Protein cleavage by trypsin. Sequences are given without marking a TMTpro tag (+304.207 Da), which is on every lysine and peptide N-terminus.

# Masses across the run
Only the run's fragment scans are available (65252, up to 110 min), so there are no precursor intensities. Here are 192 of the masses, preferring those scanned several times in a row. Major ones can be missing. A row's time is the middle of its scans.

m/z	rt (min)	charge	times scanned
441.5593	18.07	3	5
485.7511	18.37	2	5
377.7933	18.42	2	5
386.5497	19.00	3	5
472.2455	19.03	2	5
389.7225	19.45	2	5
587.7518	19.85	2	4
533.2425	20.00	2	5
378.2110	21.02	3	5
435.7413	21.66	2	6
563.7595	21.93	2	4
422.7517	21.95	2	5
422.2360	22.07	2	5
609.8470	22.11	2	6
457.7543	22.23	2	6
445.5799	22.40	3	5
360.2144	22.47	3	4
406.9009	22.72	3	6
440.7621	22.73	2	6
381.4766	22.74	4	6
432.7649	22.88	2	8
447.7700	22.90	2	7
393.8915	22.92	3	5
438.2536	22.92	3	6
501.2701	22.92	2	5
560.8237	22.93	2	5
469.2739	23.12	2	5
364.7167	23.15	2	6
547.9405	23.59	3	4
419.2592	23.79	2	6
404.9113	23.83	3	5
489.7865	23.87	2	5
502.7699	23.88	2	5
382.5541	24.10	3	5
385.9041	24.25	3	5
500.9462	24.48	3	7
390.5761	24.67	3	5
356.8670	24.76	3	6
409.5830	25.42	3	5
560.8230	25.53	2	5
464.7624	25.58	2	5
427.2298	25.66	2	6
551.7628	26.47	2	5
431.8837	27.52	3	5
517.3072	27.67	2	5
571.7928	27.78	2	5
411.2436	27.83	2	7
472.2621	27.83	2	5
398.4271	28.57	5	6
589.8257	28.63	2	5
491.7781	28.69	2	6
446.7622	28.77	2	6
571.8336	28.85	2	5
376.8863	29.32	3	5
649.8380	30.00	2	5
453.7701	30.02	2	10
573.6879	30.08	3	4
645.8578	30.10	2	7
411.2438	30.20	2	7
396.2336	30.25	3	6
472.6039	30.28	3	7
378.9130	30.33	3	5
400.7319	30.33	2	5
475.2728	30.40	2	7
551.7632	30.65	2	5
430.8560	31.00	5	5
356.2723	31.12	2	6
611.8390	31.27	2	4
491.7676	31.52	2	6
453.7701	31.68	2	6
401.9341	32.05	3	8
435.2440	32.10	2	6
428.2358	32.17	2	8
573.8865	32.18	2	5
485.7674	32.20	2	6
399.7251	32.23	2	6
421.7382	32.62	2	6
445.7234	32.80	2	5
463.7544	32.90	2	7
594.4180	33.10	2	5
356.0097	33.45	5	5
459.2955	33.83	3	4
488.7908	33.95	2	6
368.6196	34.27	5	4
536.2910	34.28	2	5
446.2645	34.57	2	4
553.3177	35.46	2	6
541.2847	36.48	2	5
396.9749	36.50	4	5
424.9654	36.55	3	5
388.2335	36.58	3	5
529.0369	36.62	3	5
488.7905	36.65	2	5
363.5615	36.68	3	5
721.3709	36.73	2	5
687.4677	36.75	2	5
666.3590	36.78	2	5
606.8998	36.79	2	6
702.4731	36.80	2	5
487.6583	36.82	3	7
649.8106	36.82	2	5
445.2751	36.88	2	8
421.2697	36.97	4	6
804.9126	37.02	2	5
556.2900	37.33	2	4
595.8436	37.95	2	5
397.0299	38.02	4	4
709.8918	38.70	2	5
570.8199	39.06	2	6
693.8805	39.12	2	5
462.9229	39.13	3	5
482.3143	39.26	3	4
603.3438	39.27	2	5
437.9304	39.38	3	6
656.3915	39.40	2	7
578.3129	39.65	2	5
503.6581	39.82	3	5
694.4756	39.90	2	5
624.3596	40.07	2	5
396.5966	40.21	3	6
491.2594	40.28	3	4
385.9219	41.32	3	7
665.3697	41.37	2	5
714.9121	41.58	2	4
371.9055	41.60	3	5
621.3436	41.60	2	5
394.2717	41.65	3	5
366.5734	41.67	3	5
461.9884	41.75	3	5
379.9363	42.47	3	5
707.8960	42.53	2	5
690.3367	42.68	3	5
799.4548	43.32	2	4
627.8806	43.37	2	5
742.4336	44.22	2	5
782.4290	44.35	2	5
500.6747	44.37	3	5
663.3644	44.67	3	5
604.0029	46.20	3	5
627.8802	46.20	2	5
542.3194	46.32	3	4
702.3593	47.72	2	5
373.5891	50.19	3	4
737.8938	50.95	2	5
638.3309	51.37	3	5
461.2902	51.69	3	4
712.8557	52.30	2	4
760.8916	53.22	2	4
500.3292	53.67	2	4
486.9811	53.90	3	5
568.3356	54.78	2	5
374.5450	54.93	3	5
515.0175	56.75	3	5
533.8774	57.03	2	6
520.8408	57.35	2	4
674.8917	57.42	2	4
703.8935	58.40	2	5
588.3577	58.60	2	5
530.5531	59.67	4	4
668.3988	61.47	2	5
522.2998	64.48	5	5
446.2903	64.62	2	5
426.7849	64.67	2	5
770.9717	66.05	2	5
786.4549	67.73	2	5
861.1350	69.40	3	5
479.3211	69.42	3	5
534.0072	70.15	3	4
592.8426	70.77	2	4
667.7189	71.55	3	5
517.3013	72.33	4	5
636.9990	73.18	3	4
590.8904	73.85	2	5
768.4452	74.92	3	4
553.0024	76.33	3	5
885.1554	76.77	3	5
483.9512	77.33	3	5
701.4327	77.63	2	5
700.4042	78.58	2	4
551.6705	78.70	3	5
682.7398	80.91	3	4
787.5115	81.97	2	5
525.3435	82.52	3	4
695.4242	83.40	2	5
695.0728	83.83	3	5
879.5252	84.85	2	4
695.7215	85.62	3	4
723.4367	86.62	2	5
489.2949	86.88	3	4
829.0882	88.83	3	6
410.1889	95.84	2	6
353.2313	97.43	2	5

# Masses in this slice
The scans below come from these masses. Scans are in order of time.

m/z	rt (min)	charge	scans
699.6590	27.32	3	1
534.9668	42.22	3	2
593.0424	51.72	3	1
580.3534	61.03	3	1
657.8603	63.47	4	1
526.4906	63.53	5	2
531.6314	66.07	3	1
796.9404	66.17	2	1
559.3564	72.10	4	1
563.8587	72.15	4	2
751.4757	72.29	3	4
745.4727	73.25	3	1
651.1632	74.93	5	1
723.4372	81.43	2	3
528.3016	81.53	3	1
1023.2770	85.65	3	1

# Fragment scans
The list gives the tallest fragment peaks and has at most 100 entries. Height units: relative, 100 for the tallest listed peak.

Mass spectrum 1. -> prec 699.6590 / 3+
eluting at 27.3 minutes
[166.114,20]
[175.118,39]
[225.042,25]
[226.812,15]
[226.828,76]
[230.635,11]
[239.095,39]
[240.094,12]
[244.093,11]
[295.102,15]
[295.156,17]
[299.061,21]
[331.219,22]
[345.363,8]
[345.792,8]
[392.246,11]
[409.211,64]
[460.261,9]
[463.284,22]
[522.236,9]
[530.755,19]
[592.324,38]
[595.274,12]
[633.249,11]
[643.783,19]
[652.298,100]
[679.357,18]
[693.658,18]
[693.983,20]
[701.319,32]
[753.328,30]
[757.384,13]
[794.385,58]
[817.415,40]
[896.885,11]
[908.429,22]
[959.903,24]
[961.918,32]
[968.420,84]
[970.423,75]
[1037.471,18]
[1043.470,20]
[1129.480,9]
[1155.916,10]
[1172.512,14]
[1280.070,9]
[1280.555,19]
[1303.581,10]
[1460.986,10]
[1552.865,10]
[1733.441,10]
Candidates:
1. SAESDNEQDVEEERR | very high
Peak assignments:
175.12 → y1
331.22 → y2
166.11 → y2++
460.26 → y3
230.64 → y3++
295.16 → y4++
817.42 → y6
409.21 → y6++
530.76 → y8++
595.27 → y9++
1303.58 → y10
652.30 → y10++
753.33 → y12++
392.25 → b1
463.28 → b2
592.32 → b3
679.36 → b4
794.39 → b5
908.43 → b6
1037.47 → b7
1280.56 → b9
701.32 → y5-NH3
1043.47 → y8-NH3
522.24 → y8-NH3++
1172.51 → y9-NH3
643.78 → y10-NH3++
693.66 → p-H2O+++
693.98 → p-NH3+++
244.09 → int NE

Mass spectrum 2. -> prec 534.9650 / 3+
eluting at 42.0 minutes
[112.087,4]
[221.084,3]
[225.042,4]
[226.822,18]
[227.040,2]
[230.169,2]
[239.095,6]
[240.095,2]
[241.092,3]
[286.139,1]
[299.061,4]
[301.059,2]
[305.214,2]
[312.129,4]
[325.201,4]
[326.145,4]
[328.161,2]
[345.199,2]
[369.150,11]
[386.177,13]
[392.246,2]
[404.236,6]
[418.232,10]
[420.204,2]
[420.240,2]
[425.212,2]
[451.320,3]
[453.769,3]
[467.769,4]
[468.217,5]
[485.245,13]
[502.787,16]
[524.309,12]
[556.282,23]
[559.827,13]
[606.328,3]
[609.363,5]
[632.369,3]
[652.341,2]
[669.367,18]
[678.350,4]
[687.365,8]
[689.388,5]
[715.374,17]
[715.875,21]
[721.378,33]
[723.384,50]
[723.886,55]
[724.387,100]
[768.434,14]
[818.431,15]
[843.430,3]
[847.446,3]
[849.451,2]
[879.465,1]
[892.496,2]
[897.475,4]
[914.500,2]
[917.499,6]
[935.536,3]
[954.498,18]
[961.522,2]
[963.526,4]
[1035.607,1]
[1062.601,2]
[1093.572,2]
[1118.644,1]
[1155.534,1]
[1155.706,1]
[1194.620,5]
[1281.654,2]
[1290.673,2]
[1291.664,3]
Candidates:
1. STRGEVLAVGN[Ammonia-loss]GR | moderate
Peak assignments:
386.18 → y4
485.25 → y5
556.28 → y6
669.37 → y7
768.43 → y8
897.48 → y9
954.50 → y10
606.33 → y12++
392.25 → b1
325.20 → b3++
418.23 → b5++
467.77 → b6++
524.31 → b7++
1118.64 → b8
559.83 → b8++
609.36 → b9++
312.13 → y3-NH3
369.15 → y4-NH3
468.22 → y5-NH3
652.34 → y7-NH3
879.47 → y9-H2O
1093.57 → y11-NH3
1194.62 → y12-NH3
632.37 → b3-NH3
689.39 → b4-NH3
345.20 → b4-NH3++
818.43 → b5-NH3
917.50 → b6-NH3
286.14 → int GEV
112.09 → R-NH3 immonium
305.21 → intact tag

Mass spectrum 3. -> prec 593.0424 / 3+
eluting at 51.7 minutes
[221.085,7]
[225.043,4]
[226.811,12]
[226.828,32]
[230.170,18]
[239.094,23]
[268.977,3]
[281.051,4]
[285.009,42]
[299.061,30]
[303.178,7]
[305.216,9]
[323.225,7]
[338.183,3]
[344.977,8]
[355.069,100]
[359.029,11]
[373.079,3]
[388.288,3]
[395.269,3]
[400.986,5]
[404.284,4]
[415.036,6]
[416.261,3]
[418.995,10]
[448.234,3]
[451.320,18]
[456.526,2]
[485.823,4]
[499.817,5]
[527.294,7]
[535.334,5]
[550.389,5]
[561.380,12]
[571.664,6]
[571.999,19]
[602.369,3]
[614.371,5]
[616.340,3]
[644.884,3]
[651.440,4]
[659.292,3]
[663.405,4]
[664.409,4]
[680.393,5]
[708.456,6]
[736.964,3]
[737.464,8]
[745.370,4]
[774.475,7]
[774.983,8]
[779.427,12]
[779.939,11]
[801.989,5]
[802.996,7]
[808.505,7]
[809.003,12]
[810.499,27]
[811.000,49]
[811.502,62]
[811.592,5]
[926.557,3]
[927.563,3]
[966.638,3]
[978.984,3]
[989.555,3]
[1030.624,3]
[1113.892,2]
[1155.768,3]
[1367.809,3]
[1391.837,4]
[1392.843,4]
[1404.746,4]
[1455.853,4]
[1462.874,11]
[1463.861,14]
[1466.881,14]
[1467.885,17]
Candidates:
1. GKGFAGTVK | high
Peak assignments:
451.32 → y1
550.39 → y2
651.44 → y3
708.46 → y4
926.56 → y6
499.82 → b4++
535.33 → b5++
614.37 → b7++
305.22 → intact tag
927.56 → y6 13C

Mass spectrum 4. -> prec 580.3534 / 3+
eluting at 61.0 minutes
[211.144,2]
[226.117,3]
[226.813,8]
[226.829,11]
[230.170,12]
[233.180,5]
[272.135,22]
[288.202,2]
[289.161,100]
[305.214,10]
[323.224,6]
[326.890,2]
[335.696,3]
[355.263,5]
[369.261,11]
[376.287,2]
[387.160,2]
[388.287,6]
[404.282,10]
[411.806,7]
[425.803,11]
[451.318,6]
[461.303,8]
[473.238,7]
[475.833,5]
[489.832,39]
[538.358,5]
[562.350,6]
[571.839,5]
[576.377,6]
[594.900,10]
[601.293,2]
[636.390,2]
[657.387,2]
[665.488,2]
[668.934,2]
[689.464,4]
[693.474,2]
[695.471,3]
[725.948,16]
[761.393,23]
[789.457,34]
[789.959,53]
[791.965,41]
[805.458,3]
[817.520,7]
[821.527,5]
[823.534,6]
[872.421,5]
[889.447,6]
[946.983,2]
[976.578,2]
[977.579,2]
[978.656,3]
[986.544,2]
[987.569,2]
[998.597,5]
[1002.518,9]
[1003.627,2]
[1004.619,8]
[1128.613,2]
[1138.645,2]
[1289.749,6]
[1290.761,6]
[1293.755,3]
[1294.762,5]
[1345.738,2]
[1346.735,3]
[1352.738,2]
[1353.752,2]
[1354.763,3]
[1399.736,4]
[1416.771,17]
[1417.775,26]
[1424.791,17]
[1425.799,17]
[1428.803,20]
Candidates:
1. KIQPLFDNR | very high
Peak assignments:
289.16 → y2
761.39 → y6
889.45 → y7
369.26 → b1++
425.80 → b2++
978.66 → b3
489.83 → b3++
538.36 → b4++
594.90 → b5++
725.95 → b7++
272.14 → y2-NH3
387.16 → y3-NH3
872.42 → y7-NH3
473.24 → int PLFD
305.21 → intact tag

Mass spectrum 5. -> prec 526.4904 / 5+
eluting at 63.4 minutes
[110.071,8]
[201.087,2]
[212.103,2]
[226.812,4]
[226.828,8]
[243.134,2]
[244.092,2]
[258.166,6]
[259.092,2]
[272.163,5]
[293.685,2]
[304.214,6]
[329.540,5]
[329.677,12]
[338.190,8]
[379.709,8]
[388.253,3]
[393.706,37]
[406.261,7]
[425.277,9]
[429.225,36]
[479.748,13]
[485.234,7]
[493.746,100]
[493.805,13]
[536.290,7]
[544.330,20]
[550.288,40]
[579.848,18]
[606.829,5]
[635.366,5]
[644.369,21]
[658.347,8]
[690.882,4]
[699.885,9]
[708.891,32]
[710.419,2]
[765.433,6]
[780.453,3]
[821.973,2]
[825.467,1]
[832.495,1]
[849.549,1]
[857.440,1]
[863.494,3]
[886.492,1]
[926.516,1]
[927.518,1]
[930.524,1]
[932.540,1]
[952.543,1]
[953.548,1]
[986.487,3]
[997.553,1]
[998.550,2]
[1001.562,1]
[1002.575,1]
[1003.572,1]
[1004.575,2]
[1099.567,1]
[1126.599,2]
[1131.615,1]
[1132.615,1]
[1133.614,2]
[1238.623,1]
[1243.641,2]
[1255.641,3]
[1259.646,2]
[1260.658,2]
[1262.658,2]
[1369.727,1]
Candidates:
1. THDQAELIEEATHLEKR | very high
Peak assignments:
304.21 → y2++
849.55 → y4
425.28 → y4++
493.81 → y5++
329.54 → y5+++
544.33 → y6++
579.85 → y7++
644.37 → y8++
708.89 → y9++
765.43 → y10++
821.97 → y11++
886.49 → y12++
406.26 → b1
272.16 → b2++
658.35 → b3
329.68 → b3++
393.71 → b4++
857.44 → b5
429.23 → b5++
986.49 → b6
493.75 → b6++
1099.57 → b7
550.29 → b7++
606.83 → b8++
635.37 → y8-H2O++
699.89 → y9-H2O++
485.23 → b6-NH3++
201.09 → int AE
243.13 → int EL
244.09 → int DQ
259.09 → int EE
110.07 → H immonium

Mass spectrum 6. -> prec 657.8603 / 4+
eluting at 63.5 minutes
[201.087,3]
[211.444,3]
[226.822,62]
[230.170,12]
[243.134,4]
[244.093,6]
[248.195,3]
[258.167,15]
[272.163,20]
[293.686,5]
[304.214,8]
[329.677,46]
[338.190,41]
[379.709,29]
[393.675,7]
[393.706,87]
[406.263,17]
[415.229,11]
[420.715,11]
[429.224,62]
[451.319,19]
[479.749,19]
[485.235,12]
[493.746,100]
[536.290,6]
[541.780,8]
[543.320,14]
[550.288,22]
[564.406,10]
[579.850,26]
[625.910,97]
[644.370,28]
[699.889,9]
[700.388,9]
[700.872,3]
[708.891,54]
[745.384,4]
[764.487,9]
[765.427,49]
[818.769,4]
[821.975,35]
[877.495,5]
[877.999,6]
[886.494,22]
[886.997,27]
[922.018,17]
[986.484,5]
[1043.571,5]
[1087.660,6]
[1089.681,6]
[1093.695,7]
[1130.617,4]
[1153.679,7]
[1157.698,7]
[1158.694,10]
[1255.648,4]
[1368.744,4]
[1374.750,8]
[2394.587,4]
The same neutral mass as scan 5, in a different charge state and at about the same time. Recurring here: that scan's b7++, y2++, y7++, y8++, y9++, y10++, y11++ and y12++.
Candidates:
1. THDQAELIEEATHLEKR | very high
Peak assignments:
304.21 → y2++
1087.66 → y6
1158.69 → y7
579.85 → y7++
644.37 → y8++
708.89 → y9++
765.43 → y10++
821.98 → y11++
886.49 → y12++
922.02 → y13++
406.26 → b1
543.32 → b2
272.16 → b2++
329.68 → b3++
393.71 → b4++
429.22 → b5++
986.48 → b6
493.75 → b6++
550.29 → b7++
818.77 → b16+++
699.89 → y9-H2O++
877.50 → y12-H2O++
420.72 → b5-NH3++
485.24 → b6-NH3++
541.78 → b7-NH3++
201.09 → int AE
243.13 → int EL
244.09 → int DQ
700.39 → y9-H2O++ 13C
878.00 → y12-H2O++ 13C
887.00 → y12++ 13C

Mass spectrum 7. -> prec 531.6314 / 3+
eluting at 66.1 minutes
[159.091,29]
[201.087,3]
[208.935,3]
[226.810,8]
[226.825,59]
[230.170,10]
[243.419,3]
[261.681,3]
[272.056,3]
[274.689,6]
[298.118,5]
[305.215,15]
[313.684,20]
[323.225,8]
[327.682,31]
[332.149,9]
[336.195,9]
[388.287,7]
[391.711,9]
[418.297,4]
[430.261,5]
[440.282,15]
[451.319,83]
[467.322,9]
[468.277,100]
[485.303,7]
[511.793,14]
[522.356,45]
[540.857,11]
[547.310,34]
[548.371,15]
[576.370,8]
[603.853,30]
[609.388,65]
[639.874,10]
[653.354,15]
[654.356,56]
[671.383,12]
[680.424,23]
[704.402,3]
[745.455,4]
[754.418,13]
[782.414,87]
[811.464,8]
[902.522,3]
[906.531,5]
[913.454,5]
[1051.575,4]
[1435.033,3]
Candidates:
1. YWQMASAK | very high
Peak assignments:
451.32 → y1
522.36 → y2
261.68 → y2++
609.39 → y3
680.42 → y4
811.46 → y5
468.28 → b1
654.36 → b2
782.41 → b3
913.45 → b4
440.28 → a1
754.42 → a3
159.09 → W immonium
305.22 → intact tag

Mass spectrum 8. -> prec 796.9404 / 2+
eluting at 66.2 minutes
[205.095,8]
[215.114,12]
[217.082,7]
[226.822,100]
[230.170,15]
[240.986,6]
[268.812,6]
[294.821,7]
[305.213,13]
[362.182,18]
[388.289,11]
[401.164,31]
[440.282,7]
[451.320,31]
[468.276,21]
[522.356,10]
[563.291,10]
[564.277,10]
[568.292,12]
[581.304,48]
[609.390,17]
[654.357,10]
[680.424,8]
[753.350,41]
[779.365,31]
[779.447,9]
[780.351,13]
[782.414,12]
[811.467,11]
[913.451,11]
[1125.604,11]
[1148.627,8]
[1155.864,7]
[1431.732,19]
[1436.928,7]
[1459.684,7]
Same neutral mass as scan 7, at another charge and at about the same time. Shared peaks include that scan's b2, b3, b4, y1, y2, y3, y4 and y5.
Candidates:
1. YWQMASAK | very high
Peak assignments:
451.32 → y1
522.36 → y2
609.39 → y3
680.42 → y4
811.47 → y5
1125.60 → y7
468.28 → b1
654.36 → b2
782.41 → b3
913.45 → b4
440.28 → a1
305.21 → intact tag

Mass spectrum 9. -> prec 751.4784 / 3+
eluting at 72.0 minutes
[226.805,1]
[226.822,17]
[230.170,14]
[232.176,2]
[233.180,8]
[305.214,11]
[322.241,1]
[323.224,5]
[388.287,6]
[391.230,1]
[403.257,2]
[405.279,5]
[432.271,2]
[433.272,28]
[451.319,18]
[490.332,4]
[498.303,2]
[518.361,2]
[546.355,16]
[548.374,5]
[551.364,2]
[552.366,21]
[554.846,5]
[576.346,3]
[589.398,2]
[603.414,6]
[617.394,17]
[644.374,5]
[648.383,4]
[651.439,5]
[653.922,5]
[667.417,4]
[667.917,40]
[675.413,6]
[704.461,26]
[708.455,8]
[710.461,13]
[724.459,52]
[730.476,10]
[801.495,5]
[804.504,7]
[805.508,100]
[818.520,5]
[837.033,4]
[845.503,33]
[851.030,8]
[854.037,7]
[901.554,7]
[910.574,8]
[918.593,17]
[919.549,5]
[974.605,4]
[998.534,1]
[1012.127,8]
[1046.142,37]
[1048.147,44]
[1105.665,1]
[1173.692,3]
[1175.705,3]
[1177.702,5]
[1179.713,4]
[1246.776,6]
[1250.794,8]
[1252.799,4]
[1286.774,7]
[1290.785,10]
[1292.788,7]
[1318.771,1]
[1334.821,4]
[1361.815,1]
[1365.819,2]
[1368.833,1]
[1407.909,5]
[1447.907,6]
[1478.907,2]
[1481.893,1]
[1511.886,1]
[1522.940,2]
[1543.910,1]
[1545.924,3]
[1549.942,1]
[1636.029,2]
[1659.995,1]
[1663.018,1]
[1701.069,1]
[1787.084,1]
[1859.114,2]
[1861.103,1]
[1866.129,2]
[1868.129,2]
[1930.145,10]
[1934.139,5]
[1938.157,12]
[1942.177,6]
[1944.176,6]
Candidates:
1. QLALDGKLPGVTK | very high
Peak assignments:
451.32 → y1
552.37 → y2
651.44 → y3
708.46 → y4
805.51 → y5
403.26 → y5++
918.59 → y6
1407.91 → y8
704.46 → y8++
1522.94 → y9
1636.03 → y10
818.52 → y10++
854.04 → y11++
910.57 → y12++
433.27 → b1
546.36 → b2
617.39 → b3
730.48 → b4
845.50 → b5
1334.82 → b7
667.92 → b7++
1447.91 → b8
724.46 → b8++
801.50 → b10++
851.03 → b11++
901.55 → b12++
405.28 → a1
518.36 → a2
589.40 → a3
490.33 → int GK
603.41 → int GKL
305.21 → intact tag

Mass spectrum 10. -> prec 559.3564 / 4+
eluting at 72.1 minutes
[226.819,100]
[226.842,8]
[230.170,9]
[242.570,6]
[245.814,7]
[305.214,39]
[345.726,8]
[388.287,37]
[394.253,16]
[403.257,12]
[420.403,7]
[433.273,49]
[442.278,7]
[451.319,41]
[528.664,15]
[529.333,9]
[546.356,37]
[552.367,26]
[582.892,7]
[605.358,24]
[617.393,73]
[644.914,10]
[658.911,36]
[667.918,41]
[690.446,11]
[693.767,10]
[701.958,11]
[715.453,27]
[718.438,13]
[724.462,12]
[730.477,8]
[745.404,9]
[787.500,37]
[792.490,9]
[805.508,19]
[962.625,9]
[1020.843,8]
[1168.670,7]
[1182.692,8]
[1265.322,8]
Compared with scan 9, this peptide measures about 18.02 Da lighter. Recurring here: scan 9's b1, b2, b3, b4, y1, y2, y5 and y5++. Shifted by that mass, divided by the ion's charge: that scan's b7++ to 658.91, b8++ to 715.45, b10++ to 792.49.
Candidates:
1. QLALD[Dehydrated]GKLPGVTK | high
Peak assignments:
451.32 → y1
552.37 → y2
805.51 → y5
403.26 → y5++
433.27 → b1
546.36 → b2
617.39 → b3
730.48 → b4
658.91 → b7++
715.45 → b8++
792.49 → b10++
690.45 → y4-H2O
345.73 → y4-H2O++
787.50 → y5-H2O
394.25 → y5-H2O++
529.33 → b2-NH3
305.21 → intact tag

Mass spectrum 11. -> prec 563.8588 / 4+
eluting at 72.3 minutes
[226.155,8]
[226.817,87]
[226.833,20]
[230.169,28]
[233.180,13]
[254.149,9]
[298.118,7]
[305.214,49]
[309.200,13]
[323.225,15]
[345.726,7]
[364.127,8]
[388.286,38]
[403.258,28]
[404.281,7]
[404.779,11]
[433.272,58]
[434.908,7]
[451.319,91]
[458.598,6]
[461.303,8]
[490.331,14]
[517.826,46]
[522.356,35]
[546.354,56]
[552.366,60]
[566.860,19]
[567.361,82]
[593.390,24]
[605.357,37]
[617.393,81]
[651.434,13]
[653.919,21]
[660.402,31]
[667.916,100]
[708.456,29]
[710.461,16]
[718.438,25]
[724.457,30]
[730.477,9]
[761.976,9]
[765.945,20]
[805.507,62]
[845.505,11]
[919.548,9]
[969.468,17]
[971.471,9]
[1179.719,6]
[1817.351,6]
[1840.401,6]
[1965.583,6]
Same neutral mass as scan 9, at another charge and at about the same time. The peaks in common include scan 9's b7++, b8++, y1, y2, y3, y4, y5 and y5++.
Candidates:
1. QLALDGKLPGVTK | very high
Peak assignments:
451.32 → y1
552.37 → y2
651.43 → y3
708.46 → y4
805.51 → y5
403.26 → y5++
761.98 → y9++
433.27 → b1
546.35 → b2
617.39 → b3
730.48 → b4
845.51 → b5
667.92 → b7++
724.46 → b8++
345.73 → y4-H2O++
254.15 → int PGV
490.33 → int GK
605.36 → int DGK
718.44 → int LDGK
305.21 → intact tag

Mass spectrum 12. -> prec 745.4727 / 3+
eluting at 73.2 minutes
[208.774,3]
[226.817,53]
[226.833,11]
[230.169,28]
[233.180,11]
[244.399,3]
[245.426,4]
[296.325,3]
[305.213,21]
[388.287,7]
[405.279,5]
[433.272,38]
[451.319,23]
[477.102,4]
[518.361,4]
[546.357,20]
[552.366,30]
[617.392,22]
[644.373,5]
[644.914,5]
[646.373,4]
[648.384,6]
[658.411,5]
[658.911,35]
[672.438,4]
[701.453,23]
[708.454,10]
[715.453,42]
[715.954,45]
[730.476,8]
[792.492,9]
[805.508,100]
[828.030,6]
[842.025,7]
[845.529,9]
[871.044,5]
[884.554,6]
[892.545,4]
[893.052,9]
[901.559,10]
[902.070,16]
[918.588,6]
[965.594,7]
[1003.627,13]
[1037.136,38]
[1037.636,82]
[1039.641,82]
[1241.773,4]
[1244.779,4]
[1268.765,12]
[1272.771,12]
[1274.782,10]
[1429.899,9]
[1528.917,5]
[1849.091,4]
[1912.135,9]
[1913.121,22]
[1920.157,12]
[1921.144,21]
The same neutral mass as scan 10, at another charge. Recurring here: that scan's b3, b4, b7++, b8++, b10++, y1, y2 and y5.
Candidates:
1. QLALD[Dehydrated]GKLPGVTK | high
Peak assignments:
451.32 → y1
552.37 → y2
708.45 → y4
805.51 → y5
918.59 → y6
433.27 → b1
546.36 → b2
617.39 → b3
730.48 → b4
658.91 → b7++
1429.90 → b8
715.45 → b8++
792.49 → b10++
842.03 → b11++
892.55 → b12++
893.05 → y12-NH3++
405.28 → a1
518.36 → a2
305.21 → intact tag
715.95 → b8++ 13C

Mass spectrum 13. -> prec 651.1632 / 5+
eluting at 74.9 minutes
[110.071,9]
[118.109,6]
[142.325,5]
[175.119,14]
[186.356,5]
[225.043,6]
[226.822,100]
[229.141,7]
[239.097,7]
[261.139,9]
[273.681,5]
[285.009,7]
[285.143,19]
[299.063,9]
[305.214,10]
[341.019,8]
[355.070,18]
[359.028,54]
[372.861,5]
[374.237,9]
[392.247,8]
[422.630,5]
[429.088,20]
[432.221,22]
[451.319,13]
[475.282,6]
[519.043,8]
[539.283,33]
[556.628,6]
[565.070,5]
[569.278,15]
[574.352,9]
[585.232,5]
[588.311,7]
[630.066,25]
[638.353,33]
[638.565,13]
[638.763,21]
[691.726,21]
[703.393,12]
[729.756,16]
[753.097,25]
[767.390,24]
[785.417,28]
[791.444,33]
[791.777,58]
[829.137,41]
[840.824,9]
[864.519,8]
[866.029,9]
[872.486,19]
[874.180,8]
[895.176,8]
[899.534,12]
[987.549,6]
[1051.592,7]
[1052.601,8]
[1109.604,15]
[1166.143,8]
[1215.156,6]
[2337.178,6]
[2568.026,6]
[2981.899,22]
Candidates:
1. SM[Oxidation]VELDALAKPYRFPLAGVHGAER | high
Peak assignments:
175.12 → y1
432.22 → y4
569.28 → y5
285.14 → y5++
785.42 → y14++
691.73 → y16+++
753.10 → y18+++
791.44 → y19+++
829.14 → y20+++
392.25 → b1
539.28 → b2
638.35 → b3
767.39 → b4
895.18 → b19+++
475.28 → b2-CH4SO
574.35 → b3-CH4SO
703.39 → b4-CH4SO
110.07 → H immonium
305.21 → intact tag
791.78 → y19+++ 13C

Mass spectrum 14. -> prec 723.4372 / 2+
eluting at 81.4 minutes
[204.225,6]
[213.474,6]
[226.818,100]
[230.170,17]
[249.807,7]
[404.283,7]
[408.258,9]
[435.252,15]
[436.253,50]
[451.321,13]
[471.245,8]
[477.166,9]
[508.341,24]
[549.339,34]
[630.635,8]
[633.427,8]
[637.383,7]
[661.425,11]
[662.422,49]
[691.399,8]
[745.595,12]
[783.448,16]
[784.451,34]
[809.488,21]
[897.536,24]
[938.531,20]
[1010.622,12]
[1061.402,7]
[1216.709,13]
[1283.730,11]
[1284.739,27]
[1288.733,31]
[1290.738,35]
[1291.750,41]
Candidates:
1. MLIFEGK | very high
Peak assignments:
451.32 → y1
508.34 → y2
637.38 → y3
784.45 → y4
897.54 → y5
1010.62 → y6
436.25 → b1
549.34 → b2
662.42 → b3
809.49 → b4
938.53 → b5
408.26 → a1

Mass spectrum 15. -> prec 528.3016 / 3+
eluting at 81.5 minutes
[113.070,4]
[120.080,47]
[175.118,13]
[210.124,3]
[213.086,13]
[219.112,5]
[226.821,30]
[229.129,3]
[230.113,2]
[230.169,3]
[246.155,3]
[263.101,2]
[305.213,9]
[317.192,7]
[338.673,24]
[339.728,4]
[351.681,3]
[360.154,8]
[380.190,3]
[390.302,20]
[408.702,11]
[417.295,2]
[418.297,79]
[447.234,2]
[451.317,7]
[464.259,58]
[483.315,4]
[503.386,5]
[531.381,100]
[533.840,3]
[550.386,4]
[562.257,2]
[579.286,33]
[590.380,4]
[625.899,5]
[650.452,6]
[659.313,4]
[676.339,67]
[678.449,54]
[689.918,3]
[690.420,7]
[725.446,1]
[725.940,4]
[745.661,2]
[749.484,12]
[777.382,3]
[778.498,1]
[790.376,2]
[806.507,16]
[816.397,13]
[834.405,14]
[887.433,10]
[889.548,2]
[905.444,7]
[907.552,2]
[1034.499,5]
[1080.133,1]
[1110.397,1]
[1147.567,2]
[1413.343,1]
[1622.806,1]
Candidates:
1. IIFAGTPDFAAR | very high
Peak assignments:
175.12 → y1
246.16 → y2
317.19 → y3
464.26 → y4
579.29 → y5
676.34 → y6
338.67 → y6++
777.38 → y7
834.41 → y8
905.44 → y9
418.30 → b1
531.38 → b2
678.45 → b3
749.48 → b4
806.51 → b5
907.55 → b6
229.13 → y2-NH3
447.23 → y4-NH3
562.26 → y5-NH3
659.31 → y6-NH3
380.19 → y7-H2O++
816.40 → y8-H2O
408.70 → y8-H2O++
887.43 → y9-H2O
1034.50 → y10-H2O
889.55 → b6-H2O
390.30 → a1
503.39 → a2
650.45 → a3
213.09 → int PD
219.11 → int FA
230.11 → int AGT
263.10 → int DF
360.15 → int PDF
120.08 → F immonium
305.21 → intact tag

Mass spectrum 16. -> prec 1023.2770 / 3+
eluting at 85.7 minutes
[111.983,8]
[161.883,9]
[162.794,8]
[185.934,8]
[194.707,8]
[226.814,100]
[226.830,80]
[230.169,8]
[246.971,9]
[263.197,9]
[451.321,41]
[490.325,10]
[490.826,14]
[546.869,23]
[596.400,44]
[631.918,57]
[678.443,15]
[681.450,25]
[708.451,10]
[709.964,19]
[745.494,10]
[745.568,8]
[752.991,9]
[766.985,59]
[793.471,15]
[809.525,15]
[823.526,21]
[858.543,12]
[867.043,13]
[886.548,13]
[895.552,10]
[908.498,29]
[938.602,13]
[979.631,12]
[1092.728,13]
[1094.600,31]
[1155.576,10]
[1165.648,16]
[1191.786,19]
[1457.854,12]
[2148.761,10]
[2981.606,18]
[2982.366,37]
Candidates:
1. EKILVAVGNISGIASVDDQVK | very high
Peak assignments:
451.32 → y1
678.44 → y3
793.47 → y4
908.50 → y5
1094.60 → y7
979.63 → b3
490.33 → b3++
1092.73 → b4
546.87 → b4++
1191.79 → b5
596.40 → b5++
631.92 → b6++
681.45 → b7++
709.96 → b8++
766.99 → b9++
823.53 → b10++
867.04 → b11++
895.55 → b12++
886.55 → b12-H2O++

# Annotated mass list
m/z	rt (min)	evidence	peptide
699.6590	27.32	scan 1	SAESDNEQDVEEERR
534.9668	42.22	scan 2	STRGEVLAVGN[Ammonia-loss]GR (uncertain)
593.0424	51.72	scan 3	GKGFAGTVK
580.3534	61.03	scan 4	KIQPLFDNR
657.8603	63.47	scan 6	THDQAELIEEATHLEKR
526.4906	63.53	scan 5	THDQAELIEEATHLEKR
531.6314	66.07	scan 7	YWQMASAK
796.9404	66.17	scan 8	YWQMASAK
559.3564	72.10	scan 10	QLALD[Dehydrated]GKLPGVTK
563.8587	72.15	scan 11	QLALDGKLPGVTK
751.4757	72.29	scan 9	QLALDGKLPGVTK
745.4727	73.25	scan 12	QLALD[Dehydrated]GKLPGVTK
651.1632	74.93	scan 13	SM[Oxidation]VELDALAKPYRFPLAGVHGAER
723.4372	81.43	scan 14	MLIFEGK
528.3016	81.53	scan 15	IIFAGTPDFAAR
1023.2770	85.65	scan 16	EKILVAVGNISGIASVDDQVK